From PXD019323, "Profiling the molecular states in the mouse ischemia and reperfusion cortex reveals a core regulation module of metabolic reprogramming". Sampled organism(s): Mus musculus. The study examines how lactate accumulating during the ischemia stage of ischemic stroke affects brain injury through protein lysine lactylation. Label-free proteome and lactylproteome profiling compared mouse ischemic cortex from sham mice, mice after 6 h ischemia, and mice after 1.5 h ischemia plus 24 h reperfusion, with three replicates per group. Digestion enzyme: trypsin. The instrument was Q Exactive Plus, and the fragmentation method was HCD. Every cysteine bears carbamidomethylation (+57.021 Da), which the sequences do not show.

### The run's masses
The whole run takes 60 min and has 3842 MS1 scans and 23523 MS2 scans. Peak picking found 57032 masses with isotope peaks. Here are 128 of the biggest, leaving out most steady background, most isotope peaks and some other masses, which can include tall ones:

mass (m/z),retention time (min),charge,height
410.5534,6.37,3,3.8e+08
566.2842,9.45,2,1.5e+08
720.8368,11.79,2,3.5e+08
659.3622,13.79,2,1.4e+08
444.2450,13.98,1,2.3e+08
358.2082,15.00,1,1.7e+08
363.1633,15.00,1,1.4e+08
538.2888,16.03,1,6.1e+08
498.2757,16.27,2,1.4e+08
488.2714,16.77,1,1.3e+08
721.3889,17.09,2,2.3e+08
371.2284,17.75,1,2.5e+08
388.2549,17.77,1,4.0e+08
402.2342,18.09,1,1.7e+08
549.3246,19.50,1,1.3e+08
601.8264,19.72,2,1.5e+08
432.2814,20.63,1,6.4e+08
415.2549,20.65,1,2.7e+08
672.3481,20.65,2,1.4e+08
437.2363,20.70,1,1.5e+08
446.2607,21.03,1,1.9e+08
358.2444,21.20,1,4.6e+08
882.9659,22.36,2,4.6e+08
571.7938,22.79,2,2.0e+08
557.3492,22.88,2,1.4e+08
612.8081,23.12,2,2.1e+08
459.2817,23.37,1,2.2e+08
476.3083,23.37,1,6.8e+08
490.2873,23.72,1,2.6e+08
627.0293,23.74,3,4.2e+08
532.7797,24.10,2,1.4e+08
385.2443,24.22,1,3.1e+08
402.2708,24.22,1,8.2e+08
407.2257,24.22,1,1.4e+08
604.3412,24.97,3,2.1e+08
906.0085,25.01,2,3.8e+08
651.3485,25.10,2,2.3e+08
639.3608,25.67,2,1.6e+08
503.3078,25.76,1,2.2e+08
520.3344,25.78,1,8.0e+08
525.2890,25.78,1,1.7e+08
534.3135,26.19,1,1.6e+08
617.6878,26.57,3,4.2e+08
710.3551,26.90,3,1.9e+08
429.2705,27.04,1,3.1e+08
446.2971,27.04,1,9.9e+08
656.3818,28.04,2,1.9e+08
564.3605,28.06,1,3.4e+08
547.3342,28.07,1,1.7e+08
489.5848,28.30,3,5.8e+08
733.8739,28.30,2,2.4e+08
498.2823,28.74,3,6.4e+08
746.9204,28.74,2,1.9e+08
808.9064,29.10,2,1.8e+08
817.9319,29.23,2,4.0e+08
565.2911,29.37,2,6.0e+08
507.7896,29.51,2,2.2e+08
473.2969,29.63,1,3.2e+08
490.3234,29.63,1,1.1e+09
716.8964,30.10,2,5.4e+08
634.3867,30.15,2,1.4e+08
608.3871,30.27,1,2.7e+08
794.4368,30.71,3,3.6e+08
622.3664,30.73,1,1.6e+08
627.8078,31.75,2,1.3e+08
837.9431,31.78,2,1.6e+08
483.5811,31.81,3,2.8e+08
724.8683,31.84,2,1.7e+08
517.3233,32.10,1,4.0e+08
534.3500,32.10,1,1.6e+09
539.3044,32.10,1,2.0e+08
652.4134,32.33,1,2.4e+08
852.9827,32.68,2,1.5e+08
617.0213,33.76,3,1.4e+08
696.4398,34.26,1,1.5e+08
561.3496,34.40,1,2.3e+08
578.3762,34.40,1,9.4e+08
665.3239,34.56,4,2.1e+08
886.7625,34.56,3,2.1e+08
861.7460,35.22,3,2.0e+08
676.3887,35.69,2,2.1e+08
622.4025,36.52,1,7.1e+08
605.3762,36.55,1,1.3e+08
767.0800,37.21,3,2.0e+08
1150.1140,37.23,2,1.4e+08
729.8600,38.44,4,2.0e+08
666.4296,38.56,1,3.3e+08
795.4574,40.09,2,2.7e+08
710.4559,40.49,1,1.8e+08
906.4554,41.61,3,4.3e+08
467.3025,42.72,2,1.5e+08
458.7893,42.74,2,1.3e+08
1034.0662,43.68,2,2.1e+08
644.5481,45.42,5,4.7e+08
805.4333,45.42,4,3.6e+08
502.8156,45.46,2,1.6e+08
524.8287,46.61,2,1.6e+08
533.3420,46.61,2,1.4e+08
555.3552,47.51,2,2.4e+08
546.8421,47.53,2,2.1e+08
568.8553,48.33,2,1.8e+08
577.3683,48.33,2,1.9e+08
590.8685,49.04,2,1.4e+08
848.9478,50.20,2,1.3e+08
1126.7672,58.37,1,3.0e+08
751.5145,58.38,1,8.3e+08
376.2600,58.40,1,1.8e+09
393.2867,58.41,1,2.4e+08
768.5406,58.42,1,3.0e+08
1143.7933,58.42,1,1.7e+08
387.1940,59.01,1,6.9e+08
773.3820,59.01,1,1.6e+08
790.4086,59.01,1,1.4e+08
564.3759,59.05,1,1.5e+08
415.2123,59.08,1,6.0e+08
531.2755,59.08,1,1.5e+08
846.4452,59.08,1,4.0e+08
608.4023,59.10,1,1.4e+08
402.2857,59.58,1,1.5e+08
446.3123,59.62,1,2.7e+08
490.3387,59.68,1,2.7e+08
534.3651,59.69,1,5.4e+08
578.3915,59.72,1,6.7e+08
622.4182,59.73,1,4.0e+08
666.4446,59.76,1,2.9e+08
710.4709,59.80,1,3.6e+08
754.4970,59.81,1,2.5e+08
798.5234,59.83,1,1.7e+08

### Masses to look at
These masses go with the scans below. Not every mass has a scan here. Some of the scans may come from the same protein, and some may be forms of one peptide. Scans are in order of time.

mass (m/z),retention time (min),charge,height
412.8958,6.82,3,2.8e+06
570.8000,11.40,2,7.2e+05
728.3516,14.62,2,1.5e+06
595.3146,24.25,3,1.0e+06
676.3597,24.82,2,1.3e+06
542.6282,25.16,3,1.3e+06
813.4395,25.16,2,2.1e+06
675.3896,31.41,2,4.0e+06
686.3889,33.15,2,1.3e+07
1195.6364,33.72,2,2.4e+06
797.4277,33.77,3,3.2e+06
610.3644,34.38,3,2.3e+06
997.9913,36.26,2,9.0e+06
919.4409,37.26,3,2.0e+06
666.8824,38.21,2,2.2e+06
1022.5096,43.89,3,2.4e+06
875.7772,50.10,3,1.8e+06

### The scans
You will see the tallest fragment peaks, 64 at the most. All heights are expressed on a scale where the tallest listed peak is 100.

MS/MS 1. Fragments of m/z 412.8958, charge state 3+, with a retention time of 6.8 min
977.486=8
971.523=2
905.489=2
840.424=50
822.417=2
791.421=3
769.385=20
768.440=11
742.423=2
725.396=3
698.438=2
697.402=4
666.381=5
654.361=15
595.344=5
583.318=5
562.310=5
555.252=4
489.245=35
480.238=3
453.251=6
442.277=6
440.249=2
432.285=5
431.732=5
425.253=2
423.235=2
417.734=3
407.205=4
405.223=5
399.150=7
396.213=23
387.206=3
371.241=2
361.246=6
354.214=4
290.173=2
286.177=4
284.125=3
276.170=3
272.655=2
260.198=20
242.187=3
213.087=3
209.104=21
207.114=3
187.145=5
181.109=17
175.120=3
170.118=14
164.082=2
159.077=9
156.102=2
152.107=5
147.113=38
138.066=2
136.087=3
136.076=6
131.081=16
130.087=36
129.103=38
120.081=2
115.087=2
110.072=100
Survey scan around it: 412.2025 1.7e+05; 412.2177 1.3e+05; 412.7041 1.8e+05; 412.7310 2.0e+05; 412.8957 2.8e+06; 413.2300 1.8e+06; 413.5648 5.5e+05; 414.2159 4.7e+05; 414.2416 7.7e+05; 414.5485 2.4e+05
Peak assignments: y1 = 147.11 | y2 = 260.20 | b2 = 209.10 | b3 = 423.24 | b4^2 = 290.17 | b6 = 791.42 | b6^2 = 396.21 | b7^2 = 431.73 | b8 = 977.49 | b8^2 = 489.25 | y1-H2O = 129.10 | y1-NH3 = 130.09 | y2-H2O = 242.19 | b3-H2O = 405.22 | b4-NH3 = 562.31 | b6-H2O^2 = 387.21 | b8-H2O^2 = 480.24 | a2 = 181.11 | int. PD = 213.09 | int. PDA = 284.13 | int. AK(hib) = 286.18 | int. K(hib)R = 371.24 | int. PDAD = 399.15 | int. AK(hib)R = 442.28 | int. K(hib)RPD = 583.32 | immonium H = 110.07
ID: HAK(hib)RPDADLK
Assignment confidence: 90%

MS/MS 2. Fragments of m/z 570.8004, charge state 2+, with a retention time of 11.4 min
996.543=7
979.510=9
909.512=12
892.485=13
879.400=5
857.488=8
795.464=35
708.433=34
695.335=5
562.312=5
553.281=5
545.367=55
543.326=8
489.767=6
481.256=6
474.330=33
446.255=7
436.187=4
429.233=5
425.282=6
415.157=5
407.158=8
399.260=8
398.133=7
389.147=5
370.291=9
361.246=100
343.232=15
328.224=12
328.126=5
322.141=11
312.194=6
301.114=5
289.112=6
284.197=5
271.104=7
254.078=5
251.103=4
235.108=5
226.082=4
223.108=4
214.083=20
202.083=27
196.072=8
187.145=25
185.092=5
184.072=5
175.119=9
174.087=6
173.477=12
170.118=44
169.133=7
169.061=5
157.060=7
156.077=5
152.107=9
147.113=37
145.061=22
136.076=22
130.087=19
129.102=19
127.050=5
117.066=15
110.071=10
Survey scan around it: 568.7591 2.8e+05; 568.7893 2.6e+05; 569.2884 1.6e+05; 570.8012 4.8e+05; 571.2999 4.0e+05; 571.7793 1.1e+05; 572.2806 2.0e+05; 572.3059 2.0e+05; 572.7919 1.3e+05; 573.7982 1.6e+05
Peak assignments: y1 = 147.11 | y2 = 361.25 | y3 = 474.33 | y4 = 545.37 | y5 = 708.43 | y6 = 795.46 | y7 = 909.51 | y8 = 996.54 | b2 = 145.06 | y1-H2O = 129.10 | y1-NH3 = 130.09 | y2-H2O = 343.23 | y7-NH3 = 892.49 | y7-H2O^2 = 446.26 | y8-NH3 = 979.51 | y8-H2O^2 = 489.77 | b2-H2O = 127.05 | b3-H2O = 214.08 | b4-H2O = 328.13 | b5-H2O = 415.16 | a2 = 117.07 | int. SN-CO = 174.09 | int. SN-H2O = 184.07 | int. SN = 202.08 | int. SY-CO = 223.11 | int. YA = 235.11 | int. SY = 251.10 | int. SYA = 322.14 | int. IK(hib) = 328.22 | int. AIK(hib) = 399.26 | int. NSYA = 436.19 | immonium Y = 136.08
ID: GSSNSYAIK(hib)K
Assignment confidence: 90%

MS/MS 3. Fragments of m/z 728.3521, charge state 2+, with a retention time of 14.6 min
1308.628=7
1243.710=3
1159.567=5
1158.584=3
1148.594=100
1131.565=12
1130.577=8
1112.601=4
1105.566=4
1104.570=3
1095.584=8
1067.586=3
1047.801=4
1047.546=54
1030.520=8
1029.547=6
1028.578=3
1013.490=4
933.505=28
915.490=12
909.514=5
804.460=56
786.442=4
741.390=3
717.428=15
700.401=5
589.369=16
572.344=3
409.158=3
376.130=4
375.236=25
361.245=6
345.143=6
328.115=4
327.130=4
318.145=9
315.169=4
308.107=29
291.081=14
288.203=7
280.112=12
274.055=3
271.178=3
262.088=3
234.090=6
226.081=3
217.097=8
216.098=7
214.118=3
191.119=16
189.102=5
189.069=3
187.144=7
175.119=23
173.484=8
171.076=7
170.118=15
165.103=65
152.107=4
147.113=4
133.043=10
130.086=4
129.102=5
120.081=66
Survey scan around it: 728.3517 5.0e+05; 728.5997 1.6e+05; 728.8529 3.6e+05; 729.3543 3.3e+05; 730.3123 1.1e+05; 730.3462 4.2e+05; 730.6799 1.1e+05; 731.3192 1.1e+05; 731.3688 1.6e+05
Peak assignments: y1 = 175.12 | y2 = 288.20 | y3 = 375.24 | y4 = 589.37 | y5 = 717.43 | y6 = 804.46 | y7 = 933.51 | y8 = 1047.55 | y9 = 1148.59 | y10 = 1308.63 | b2 = 308.11 | b3 = 409.16 | y2-NH3 = 271.18 | y4-NH3 = 572.34 | y5-NH3 = 700.40 | y6-H2O = 786.44 | y7-H2O = 915.49 | y8-NH3 = 1030.52 | y9-H2O = 1130.58 | y9-NH3 = 1131.57 | a2 = 280.11 | int. TN = 216.10 | int. CT-CO = 234.09 | int. CT = 262.09 | int. TNE-H2O = 327.13 | int. TNE = 345.14 | int. CTN = 376.13 | immonium F = 120.08 | immonium C(cam) = 133.04
ID: FCTNESQK(hib)SLR
Assignment confidence: 90%

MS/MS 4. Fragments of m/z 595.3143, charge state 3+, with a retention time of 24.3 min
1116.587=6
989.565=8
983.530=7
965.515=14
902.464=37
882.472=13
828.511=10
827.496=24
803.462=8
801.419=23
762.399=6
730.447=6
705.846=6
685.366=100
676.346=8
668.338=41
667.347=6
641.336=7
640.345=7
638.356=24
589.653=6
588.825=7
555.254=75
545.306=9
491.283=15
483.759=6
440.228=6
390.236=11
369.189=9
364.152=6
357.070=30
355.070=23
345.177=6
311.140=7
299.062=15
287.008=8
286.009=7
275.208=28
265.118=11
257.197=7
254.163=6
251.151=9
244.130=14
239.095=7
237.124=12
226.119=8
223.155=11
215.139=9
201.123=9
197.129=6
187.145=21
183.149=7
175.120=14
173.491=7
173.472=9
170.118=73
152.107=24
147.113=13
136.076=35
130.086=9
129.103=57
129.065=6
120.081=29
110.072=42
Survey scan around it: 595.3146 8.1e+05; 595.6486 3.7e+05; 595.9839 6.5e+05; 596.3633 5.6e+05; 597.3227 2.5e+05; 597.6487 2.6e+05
Peak assignments: y1 = 147.11 | y2 = 275.21 | y3 = 390.24 | y4 = 491.28 | y5 = 638.36 | y6 = 801.42 | y7 = 902.46 | y8 = 1116.59 | b2 = 254.16 | b3 = 369.19 | b4 = 440.23 | b5 = 555.25 | b6 = 668.34 | b7 = 882.47 | b8 = 983.53 | y1-H2O = 129.10 | y1-NH3 = 130.09 | y2-H2O = 257.20 | b8-H2O = 965.52 | a6 = 640.35 | int. TDK = 345.18 | int. FTD = 364.15 | immonium F = 120.08 | immonium Y = 136.08
ID: RPDADLK(hib)TYFTDKK
Assignment confidence: 90%

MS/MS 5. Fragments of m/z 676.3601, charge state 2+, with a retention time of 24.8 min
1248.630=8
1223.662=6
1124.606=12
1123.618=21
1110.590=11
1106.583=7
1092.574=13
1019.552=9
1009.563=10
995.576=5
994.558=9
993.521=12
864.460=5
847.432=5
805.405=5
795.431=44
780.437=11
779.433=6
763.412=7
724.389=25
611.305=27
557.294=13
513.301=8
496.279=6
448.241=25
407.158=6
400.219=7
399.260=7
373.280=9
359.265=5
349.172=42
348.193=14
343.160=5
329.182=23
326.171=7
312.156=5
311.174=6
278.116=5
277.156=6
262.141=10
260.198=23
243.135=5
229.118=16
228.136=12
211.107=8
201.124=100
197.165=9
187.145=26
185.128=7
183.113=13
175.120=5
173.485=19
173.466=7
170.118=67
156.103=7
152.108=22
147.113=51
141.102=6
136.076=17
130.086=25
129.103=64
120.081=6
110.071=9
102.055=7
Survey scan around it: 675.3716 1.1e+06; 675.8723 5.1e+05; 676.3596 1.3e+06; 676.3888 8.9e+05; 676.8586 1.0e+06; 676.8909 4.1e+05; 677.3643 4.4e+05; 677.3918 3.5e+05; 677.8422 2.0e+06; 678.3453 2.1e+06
Peak assignments: y1 = 147.11 | y2 = 262.14 | y3 = 349.17 | y4 = 448.24 | y5 = 611.31 | y6 = 724.39 | y7 = 795.43 | y8 = 1009.56 | b2 = 229.12 | b3 = 343.16 | b4 = 557.29 | y1-H2O = 129.10 | y1-NH3 = 130.09 | y8-H2O^2 = 496.28 | y9-NH3 = 1106.58 | b2-H2O = 211.11 | a2 = 201.12 | int. AL = 185.13 | int. IN = 228.14 | int. LY = 277.16 | int. NK(hib) = 329.18 | int. ALY = 348.19 | int. K(hib)AL = 399.26 | int. NK(hib)A = 400.22 | int. INK(hib)A = 513.30 | immonium Y = 136.08
ID: DINK(hib)ALYVSDK
Assignment confidence: 90%

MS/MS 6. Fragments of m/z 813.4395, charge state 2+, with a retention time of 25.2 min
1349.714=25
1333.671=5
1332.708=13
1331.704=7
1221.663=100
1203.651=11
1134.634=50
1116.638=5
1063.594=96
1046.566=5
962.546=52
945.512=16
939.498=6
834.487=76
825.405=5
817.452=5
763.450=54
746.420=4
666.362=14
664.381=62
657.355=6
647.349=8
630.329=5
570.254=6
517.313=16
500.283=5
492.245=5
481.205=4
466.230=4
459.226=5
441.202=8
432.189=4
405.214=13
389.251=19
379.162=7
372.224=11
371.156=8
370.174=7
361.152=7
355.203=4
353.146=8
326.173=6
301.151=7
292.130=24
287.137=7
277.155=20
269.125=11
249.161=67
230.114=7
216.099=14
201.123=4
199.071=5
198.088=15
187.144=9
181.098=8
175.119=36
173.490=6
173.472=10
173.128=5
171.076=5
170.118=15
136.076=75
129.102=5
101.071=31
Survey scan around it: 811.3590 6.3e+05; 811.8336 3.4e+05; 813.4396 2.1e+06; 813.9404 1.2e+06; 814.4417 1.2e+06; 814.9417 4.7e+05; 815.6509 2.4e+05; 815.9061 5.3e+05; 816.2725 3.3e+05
Peak assignments: y1 = 175.12 | y2 = 389.25 | y3 = 517.31 | y4 = 664.38 | y5 = 763.45 | y6 = 834.49 | y7 = 962.55 | y8 = 1063.59 | y9 = 1134.63 | y10 = 1221.66 | y11 = 1349.71 | b2 = 277.16 | b3 = 405.21 | b4 = 492.25 | y2-NH3 = 372.22 | y3-NH3 = 500.28 | y4-NH3 = 647.35 | y5-NH3 = 746.42 | y6-NH3 = 817.45 | y7-NH3 = 945.51 | y8-NH3 = 1046.57 | y10-H2O = 1203.65 | y11-H2O = 1331.70 | y11-NH3 = 1332.71 | y11-H2O^2 = 666.36 | a2 = 249.16 | int. QS-H2O = 198.09 | int. QS = 216.10 | int. TQ = 230.11 | int. QSA-H2O = 269.13 | int. QSA = 287.14 | int. YQ = 292.13 | int. ATQ = 301.15 | int. YQS-H2O = 361.15 | int. YQS = 379.16 | immonium Q = 101.07 | immonium Y = 136.08
ID: LYQSATQAVFQK(hib)R
Assignment confidence: 90%

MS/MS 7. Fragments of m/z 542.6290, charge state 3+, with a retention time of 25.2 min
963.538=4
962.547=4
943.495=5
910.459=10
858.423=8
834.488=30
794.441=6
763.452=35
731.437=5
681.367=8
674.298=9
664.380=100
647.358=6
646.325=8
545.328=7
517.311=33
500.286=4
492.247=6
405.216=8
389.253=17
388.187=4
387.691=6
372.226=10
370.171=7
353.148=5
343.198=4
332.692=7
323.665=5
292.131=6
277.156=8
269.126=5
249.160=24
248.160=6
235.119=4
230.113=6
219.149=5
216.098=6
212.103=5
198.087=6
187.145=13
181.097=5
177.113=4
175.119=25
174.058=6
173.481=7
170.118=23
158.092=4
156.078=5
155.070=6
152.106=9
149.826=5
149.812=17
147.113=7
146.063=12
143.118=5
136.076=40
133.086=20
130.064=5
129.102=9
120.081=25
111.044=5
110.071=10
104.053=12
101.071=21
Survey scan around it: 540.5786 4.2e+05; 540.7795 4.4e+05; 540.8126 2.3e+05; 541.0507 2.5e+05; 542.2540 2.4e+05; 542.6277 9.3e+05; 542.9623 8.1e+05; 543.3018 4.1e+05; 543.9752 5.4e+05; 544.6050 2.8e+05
The same neutral mass as scan 6, at another charge and at about the same time. Recurring here: that scan's b4, y1, y2, y3, y4, y5, y6 and y7.
Peak assignments: y1 = 175.12 | y2 = 389.25 | y3 = 517.31 | y4 = 664.38 | y4^2 = 332.69 | y5 = 763.45 | y6 = 834.49 | y7 = 962.55 | b2 = 277.16 | b3 = 405.22 | b4 = 492.25 | y1-NH3 = 158.09 | y2-NH3 = 372.23 | y3-NH3 = 500.29 | y4-NH3 = 647.36 | b3-NH3 = 388.19 | b6-H2O = 646.33 | a2 = 249.16 | int. QS-H2O = 198.09 | int. TQ-H2O = 212.10 | int. QS = 216.10 | int. TQ = 230.11 | int. YQ = 292.13 | int. QK(hib) = 343.20 | immonium Q = 101.07 | immonium F = 120.08 | immonium Y = 136.08
ID: LYQSATQAVFQK(hib)R
Assignment confidence: 90%

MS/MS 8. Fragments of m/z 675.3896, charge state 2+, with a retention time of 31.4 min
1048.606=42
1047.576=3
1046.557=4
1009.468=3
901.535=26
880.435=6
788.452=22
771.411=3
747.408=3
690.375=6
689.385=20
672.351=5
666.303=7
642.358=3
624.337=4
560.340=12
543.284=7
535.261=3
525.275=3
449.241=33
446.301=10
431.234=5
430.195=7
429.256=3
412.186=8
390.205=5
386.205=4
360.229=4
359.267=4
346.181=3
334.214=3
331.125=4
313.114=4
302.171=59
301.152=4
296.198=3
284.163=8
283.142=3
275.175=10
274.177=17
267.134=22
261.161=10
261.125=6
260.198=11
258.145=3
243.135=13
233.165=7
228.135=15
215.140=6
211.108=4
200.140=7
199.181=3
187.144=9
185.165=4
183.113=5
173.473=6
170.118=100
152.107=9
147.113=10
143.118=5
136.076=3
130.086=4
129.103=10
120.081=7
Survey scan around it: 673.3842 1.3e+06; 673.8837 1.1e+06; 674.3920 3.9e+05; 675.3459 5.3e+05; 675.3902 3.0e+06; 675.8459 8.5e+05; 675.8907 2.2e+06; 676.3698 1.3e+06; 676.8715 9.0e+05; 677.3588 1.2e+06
Peak assignments: y1 = 147.11 | y2 = 260.20 | y3 = 359.27 | y4 = 446.30 | y5 = 560.34 | y6 = 689.39 | y7 = 788.45 | y8 = 901.54 | y9 = 1048.61 | b2 = 302.17 | b3 = 449.24 | y1-H2O = 129.10 | y1-NH3 = 130.09 | b2-H2O = 284.16 | b3-H2O = 431.23 | a2 = 274.18 | int. FL-CO = 233.17 | int. FL = 261.16 | int. NSV-H2O = 283.14 | int. NSV = 301.15 | int. ENS-H2O = 313.11 | int. ENS = 331.13 | int. FLV = 360.23 | int. VENS = 430.20 | immonium F = 120.08
ID: SK(hib)FLVENSVLK
Assignment confidence: 90%

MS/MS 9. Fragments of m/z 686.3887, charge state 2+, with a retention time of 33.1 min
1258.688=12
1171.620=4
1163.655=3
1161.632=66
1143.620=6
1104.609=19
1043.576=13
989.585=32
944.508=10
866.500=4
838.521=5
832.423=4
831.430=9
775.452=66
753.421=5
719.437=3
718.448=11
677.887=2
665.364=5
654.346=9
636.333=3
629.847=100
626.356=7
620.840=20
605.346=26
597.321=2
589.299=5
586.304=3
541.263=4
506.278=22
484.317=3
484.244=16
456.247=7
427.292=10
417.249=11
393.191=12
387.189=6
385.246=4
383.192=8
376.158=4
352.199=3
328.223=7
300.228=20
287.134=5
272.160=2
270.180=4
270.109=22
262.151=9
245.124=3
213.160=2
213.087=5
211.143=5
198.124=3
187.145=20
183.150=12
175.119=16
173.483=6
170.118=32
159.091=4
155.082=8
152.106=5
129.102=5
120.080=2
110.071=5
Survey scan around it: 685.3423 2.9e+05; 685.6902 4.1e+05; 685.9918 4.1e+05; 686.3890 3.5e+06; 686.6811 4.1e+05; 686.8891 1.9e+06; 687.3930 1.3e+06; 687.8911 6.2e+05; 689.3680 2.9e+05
Peak assignments: y1 = 175.12 | y2 = 262.15 | y3 = 393.19 | y4 = 506.28 | y5 = 605.35 | y7 = 775.45 | y8 = 989.59 | y9 = 1104.61 | y10 = 1161.63 | y11 = 1258.69 | y11^2 = 629.85 | b2 = 211.14 | b4 = 383.19 | b5 = 597.32 | b6 = 654.35 | b8 = 866.50 | y2-NH3 = 245.12 | y10-H2O = 1143.62 | y11-H2O^2 = 620.84 | b6-H2O = 636.33 | a2 = 183.15 | a6 = 626.36 | int. PG = 155.08 | int. LV = 213.16 | int. PGD = 270.11 | int. GLV = 270.18 | int. K(hib)G = 272.16 | int. K(hib)GL = 385.25 | int. GDK(hib) = 387.19 | int. PGDK(hib) = 484.24 | int. K(hib)GLV = 484.32 | int. PGDK(hib)G = 541.26
ID: LPGDK(hib)GLVLMSR
Assignment confidence: 90%

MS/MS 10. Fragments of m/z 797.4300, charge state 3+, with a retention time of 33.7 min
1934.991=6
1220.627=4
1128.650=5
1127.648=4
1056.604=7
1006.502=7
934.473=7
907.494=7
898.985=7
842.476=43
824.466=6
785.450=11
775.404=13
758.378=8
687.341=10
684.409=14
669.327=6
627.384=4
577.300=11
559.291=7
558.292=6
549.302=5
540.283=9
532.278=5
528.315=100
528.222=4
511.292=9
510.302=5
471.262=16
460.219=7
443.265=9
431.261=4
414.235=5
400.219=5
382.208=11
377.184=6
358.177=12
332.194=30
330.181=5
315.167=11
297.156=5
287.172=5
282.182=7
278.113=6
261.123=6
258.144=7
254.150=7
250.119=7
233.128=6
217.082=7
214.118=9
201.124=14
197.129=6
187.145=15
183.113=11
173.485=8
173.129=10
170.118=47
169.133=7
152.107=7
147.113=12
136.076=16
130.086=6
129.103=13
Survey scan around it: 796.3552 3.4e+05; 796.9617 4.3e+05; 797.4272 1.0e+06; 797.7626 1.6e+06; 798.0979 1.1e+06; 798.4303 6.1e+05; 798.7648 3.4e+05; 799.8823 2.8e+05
Peak assignments: y1 = 147.11 | y3 = 332.19 | y4 = 431.26 | y5 = 528.32 | y6 = 627.38 | y7 = 684.41 | y8 = 785.45 | y9 = 842.48 | y10 = 1056.60 | y11 = 1127.65 | y17^2 = 907.49 | b2 = 201.12 | b4 = 414.24 | b5 = 577.30 | b8 = 934.47 | y1-H2O = 129.10 | y1-NH3 = 130.09 | y2-NH3 = 258.14 | y3-NH3 = 315.17 | y5-NH3 = 511.29 | y9-H2O = 824.47 | y17-NH3^2 = 898.99 | b2-H2O = 183.11 | b3-H2O = 282.18 | b5-H2O = 559.29 | a2 = 173.13 | a5 = 549.30 | int. VP-CO = 169.13 | int. VP = 197.13 | int. VN = 214.12 | int. SE = 217.08 | int. YP-CO = 233.13 | int. NY-CO = 250.12 | int. GVP = 254.15 | int. YP = 261.12 | int. NY = 278.11 | int. YPP = 358.18 | int. VNY = 377.18 | int. PVGQ = 382.21 | int. PPYI = 471.26 | int. PPYIS = 558.29 | int. PPYISE = 687.34 | immonium Y = 136.08 | y11+i = 1128.65
ID: VTVNYPPYISEAK(hib)GTGVPVGQK
Assignment confidence: 90%

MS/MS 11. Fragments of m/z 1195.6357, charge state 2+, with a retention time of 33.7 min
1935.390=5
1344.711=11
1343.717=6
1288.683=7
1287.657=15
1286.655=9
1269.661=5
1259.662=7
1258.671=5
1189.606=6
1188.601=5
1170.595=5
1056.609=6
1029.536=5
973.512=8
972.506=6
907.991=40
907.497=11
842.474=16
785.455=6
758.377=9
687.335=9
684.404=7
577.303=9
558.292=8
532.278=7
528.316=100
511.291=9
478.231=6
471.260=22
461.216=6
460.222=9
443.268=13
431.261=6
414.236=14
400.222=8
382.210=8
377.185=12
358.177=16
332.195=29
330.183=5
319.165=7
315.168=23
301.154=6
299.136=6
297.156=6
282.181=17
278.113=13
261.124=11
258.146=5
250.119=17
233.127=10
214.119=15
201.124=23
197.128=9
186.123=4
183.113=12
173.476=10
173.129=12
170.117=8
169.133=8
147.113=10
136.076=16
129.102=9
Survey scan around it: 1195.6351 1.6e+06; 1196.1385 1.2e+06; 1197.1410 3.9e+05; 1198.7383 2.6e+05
The same neutral mass as scan 10, at another charge and at about the same time. Shared peaks include that scan's y3, y4, y5, y7, y8, y9, y10 and y17^2.
Peak assignments: y1 = 147.11 | y3 = 332.20 | y4 = 431.26 | y5 = 528.32 | y7 = 684.40 | y8 = 785.46 | y9 = 842.47 | y10 = 1056.61 | y13 = 1343.72 | y17^2 = 907.50 | b2 = 201.12 | b4 = 414.24 | b5 = 577.30 | y1-H2O = 129.10 | y2-NH3 = 258.15 | y3-NH3 = 315.17 | y5-NH3 = 511.29 | b2-H2O = 183.11 | b3-H2O = 282.18 | b9-H2O = 1029.54 | a2 = 173.13 | int. VP-CO = 169.13 | int. VN-CO = 186.12 | int. VP = 197.13 | int. VN = 214.12 | int. YP-CO = 233.13 | int. NY-CO = 250.12 | int. YP = 261.12 | int. NY = 278.11 | int. YPP = 358.18 | int. VNY = 377.19 | int. PVGQ = 382.21 | int. PPYI = 471.26 | int. TVNY = 478.23 | int. PPYIS = 558.29 | int. PPYISE = 687.34 | immonium Y = 136.08
ID: VTVNYPPYISEAK(hib)GTGVPVGQK
Assignment confidence: 90%

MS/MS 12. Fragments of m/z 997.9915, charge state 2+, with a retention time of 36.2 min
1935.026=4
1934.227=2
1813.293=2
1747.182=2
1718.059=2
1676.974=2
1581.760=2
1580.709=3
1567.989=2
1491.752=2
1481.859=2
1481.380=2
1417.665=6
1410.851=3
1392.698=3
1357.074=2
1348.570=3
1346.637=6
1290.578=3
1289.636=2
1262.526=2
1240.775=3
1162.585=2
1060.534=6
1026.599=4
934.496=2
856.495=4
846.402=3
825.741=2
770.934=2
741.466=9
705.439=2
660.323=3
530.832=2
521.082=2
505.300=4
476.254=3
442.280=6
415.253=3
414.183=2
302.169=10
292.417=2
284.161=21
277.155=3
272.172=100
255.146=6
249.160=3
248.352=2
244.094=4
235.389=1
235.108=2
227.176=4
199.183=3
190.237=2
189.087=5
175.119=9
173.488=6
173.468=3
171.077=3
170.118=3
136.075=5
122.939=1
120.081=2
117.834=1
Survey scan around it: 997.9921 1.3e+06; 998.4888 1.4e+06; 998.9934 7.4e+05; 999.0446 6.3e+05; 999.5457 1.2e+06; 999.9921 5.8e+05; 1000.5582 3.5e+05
Peak assignments: y1 = 175.12 | y2 = 272.17 | y5 = 660.32 | y6 = 846.40 | y7 = 1060.53 | y10 = 1346.64 | y11 = 1417.67 | y12 = 1580.71 | b2 = 189.09 | b3 = 302.17 | b4 = 415.25 | y2-NH3 = 255.15 | b2-H2O = 171.08 | b3-H2O = 284.16 | int. IL-CO = 199.18 | int. IL = 227.18 | int. YA = 235.11 | int. LY-CO = 249.16 | int. LY = 277.16 | immonium Y = 136.08
ID: STILYAGNDK(hib)WCLDPR
Assignment confidence: 90%

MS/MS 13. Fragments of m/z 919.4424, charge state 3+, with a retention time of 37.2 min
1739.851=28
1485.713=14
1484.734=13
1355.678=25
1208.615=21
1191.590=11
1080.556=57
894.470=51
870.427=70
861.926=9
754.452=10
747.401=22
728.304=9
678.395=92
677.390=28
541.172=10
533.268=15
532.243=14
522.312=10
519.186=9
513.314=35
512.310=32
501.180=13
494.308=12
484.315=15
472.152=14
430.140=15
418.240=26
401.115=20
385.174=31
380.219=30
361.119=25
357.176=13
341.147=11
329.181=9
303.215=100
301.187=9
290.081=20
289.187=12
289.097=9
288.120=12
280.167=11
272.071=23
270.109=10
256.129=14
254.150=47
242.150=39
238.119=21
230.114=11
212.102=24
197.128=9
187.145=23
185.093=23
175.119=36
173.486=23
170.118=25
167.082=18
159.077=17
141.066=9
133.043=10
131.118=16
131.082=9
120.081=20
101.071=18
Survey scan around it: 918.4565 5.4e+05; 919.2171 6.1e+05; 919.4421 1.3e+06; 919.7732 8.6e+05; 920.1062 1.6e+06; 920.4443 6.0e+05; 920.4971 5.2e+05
Peak assignments: y1 = 175.12 | y2 = 303.22 | y3 = 418.24 | y4 = 533.27 | y5 = 747.40 | y6 = 894.47 | y7 = 1080.56 | y8 = 1208.62 | y9 = 1355.68 | y10 = 1484.73 | y13 = 1739.85 | y13^2 = 870.43 | b2 = 159.08 | y8-NH3 = 1191.59 | b2-H2O = 141.07 | b3-H2O = 254.15 | a2 = 131.08 | int. PS-H2O = 167.08 | int. PS = 185.09 | int. VP = 197.13 | int. ASA-H2O = 212.10 | int. ASA = 230.11 | int. PSA-H2O = 238.12 | int. LQ = 242.15 | int. PSA = 256.13 | int. EAS-H2O = 270.11 | int. CE-H2O = 272.07 | int. EAS = 288.12 | int. QC = 289.10 | int. CE = 290.08 | int. ASAV = 329.18 | int. CEA = 361.12 | int. PSAE = 385.17 | int. PSAEF = 532.24 | immonium Q = 101.07 | immonium F = 120.08 | immonium C(cam) = 133.04
ID: GTLQCEASAVPSAEFQWFK(hib)DDKR
Assignment confidence: 90%

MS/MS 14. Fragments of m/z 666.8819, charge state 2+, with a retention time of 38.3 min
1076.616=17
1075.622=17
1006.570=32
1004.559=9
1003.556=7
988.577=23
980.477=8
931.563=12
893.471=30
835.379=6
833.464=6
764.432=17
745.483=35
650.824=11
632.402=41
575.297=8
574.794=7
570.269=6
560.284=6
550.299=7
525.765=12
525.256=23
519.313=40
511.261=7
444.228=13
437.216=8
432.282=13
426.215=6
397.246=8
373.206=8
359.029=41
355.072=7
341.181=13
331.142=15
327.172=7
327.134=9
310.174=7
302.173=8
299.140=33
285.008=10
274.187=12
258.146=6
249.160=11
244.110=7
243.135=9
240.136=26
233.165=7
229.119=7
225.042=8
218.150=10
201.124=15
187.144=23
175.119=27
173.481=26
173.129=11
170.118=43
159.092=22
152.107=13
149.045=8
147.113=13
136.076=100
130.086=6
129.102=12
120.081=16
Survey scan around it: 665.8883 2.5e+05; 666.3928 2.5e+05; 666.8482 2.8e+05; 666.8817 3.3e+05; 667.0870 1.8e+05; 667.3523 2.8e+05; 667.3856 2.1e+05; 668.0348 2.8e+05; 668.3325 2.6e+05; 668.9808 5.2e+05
Peak assignments: y1 = 147.11 | y2 = 218.15 | y3 = 432.28 | y4 = 519.31 | y5 = 632.40 | y6 = 745.48 | y7 = 931.56 | y8 = 988.58 | y9 = 1075.62 | b3 = 258.15 | y1-H2O = 129.10 | y1-NH3 = 130.09 | y2-NH3 = 201.12 | b3-H2O = 240.14 | b4-H2O = 327.17 | b6-H2O = 570.27 | int. SGW = 331.14 | int. SK(hib)A = 373.21 | int. LSGW = 444.23 | immonium W = 159.09 | y9+i = 1076.62
ID: GSLSGWILSK(hib)AK
Assignment confidence: 90%

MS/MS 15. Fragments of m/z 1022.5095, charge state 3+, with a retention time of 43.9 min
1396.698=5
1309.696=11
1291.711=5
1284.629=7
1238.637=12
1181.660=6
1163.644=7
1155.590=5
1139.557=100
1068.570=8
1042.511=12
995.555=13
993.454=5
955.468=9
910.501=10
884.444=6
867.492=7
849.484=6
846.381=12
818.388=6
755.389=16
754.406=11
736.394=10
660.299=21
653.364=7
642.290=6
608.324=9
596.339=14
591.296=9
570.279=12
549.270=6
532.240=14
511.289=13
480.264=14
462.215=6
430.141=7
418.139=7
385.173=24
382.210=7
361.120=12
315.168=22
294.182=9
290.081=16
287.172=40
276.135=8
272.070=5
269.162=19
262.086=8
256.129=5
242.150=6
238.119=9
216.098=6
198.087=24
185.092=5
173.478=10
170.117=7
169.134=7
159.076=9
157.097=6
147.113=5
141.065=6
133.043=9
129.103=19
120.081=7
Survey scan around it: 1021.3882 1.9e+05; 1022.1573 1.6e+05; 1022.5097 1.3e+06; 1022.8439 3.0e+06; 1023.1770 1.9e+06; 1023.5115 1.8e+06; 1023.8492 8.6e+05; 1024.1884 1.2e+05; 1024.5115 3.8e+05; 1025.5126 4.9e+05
Peak assignments: y1 = 147.11 | y2 = 294.18 | y3 = 480.26 | y4 = 608.32 | y5 = 755.39 | y6 = 884.44 | y7 = 955.47 | y8 = 1042.51 | y9 = 1139.56 | y9^2 = 570.28 | y10 = 1238.64 | y12 = 1396.70 | b2 = 159.08 | b3 = 216.10 | b4 = 315.17 | b6 = 511.29 | b9 = 910.50 | b11 = 1068.57 | b12 = 1181.66 | b13 = 1309.70 | y1-H2O = 129.10 | y4-NH3 = 591.30 | b2-H2O = 141.07 | b3-H2O = 198.09 | b12-H2O = 1163.64 | b13-H2O = 1291.71 | b25-H2O^2 = 1284.63 | a4 = 287.17 | int. GV = 157.10 | int. PS = 185.09 | int. PSA-H2O = 238.12 | int. LQ = 242.15 | int. PSA = 256.13 | int. CE-CO = 262.09 | int. CE-H2O = 272.07 | int. FQ = 276.14 | int. CE = 290.08 | int. CEA = 361.12 | int. PVGQ = 382.21 | int. PSAE = 385.17 | int. QCE = 418.14 | int. FQW = 462.22 | int. PSAEF = 532.24 | int. PVGQK(hib) = 596.34 | int. PVGQK(hib)G = 653.36 | int. PSAEFQ = 660.30 | immonium F = 120.08 | immonium C(cam) = 133.04
ID: GTGVPVGQK(hib)GTLQCEASAVPSAEFQWFK
Assignment confidence: 90%

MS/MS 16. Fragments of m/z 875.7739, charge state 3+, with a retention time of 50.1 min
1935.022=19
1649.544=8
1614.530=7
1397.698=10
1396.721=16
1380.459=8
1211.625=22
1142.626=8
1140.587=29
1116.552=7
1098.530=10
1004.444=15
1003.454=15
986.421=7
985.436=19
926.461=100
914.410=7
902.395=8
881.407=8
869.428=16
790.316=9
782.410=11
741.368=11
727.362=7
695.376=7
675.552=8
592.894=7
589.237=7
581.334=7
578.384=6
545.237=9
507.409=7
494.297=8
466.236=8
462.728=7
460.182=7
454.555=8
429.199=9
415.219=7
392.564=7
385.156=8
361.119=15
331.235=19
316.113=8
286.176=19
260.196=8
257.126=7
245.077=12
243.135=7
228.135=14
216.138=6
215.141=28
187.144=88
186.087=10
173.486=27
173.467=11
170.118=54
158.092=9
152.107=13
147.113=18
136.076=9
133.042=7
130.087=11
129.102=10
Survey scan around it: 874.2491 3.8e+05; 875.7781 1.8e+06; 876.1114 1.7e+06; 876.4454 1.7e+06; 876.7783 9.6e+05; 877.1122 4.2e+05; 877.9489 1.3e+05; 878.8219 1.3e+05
Peak assignments: y1 = 147.11 | y2 = 260.20 | y3 = 331.24 | y4 = 494.30 | y5 = 581.33 | y6 = 695.38 | y7 = 782.41 | y8 = 869.43 | y9 = 926.46 | y10 = 1140.59 | y11 = 1211.63 | y13 = 1396.72 | b2 = 215.14 | b3 = 286.18 | b4 = 415.22 | b9 = 1003.45 | y1-H2O = 129.10 | y1-NH3 = 130.09 | b7-H2O = 741.37 | b9-H2O = 985.44 | b10-H2O = 1098.53 | a2 = 187.14 | int. NA-CO = 158.09 | int. NA = 186.09 | int. IN = 228.14 | int. EL = 243.14 | int. DE = 245.08 | int. NAA = 257.13 | int. ADE = 316.11 | int. AEC = 361.12 | int. LADE = 429.20 | immonium C(cam) = 133.04 | immonium Y = 136.08
ID: TIAECLADELINAAK(hib)GSSNSYAIK
Assignment confidence: 90%

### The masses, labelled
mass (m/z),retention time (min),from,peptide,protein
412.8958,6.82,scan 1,HAK(hib)RPDADLK,Canx
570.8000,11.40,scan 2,GSSNSYAIK(hib)K,Rps5
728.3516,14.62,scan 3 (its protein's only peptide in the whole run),FCTNESQK(hib)SLR,Lhpp (rests on one peptide)
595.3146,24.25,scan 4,RPDADLK(hib)TYFTDKK,Canx
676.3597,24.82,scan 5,DINK(hib)ALYVSDK,Aldh1l1
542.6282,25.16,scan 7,LYQSATQAVFQK(hib)R,Rabggta
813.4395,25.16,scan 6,LYQSATQAVFQK(hib)R,Rabggta
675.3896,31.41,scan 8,SK(hib)FLVENSVLK,Rabggta
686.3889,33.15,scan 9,LPGDK(hib)GLVLMSR,Canx
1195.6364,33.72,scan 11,VTVNYPPYISEAK(hib)GTGVPVGQK,Ntm
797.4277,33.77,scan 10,VTVNYPPYISEAK(hib)GTGVPVGQK,Ntm
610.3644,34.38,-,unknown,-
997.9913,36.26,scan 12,STILYAGNDK(hib)WCLDPR,Ntm
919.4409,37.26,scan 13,GTLQCEASAVPSAEFQWFK(hib)DDKR,Ntm
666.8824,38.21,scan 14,GSLSGWILSK(hib)AK,Canx
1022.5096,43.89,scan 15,GTGVPVGQK(hib)GTLQCEASAVPSAEFQWFK,Ntm
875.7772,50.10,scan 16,TIAECLADELINAAK(hib)GSSNSYAIK,Rps5

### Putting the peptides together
- Scans 1, 4, 9 and 14: 4 peptides of Calnexin (Canx, P35564). These scans cover residues 79-90, 115-126 and 219-235 of its 591 residues.
- Scans 2 and 16: 2 peptides of Small ribosomal subunit protein uS7 (Rps5, P97461). These scans cover residues 168-192 of its 204 residues.
- Scans 6, 7 and 8: 2 peptides of Geranylgeranyl transferase type-2 subunit alpha (Rabggta, Q9JHK4). These scans cover residues 27-39 and 427-437 of its 567 residues.
- Scans 10, 11, 12, 13 and 15: 4 peptides of Neurotrimin (Ntm, Q99PJ0). These scans cover residues 72-87 and 217-261 of its 344 residues.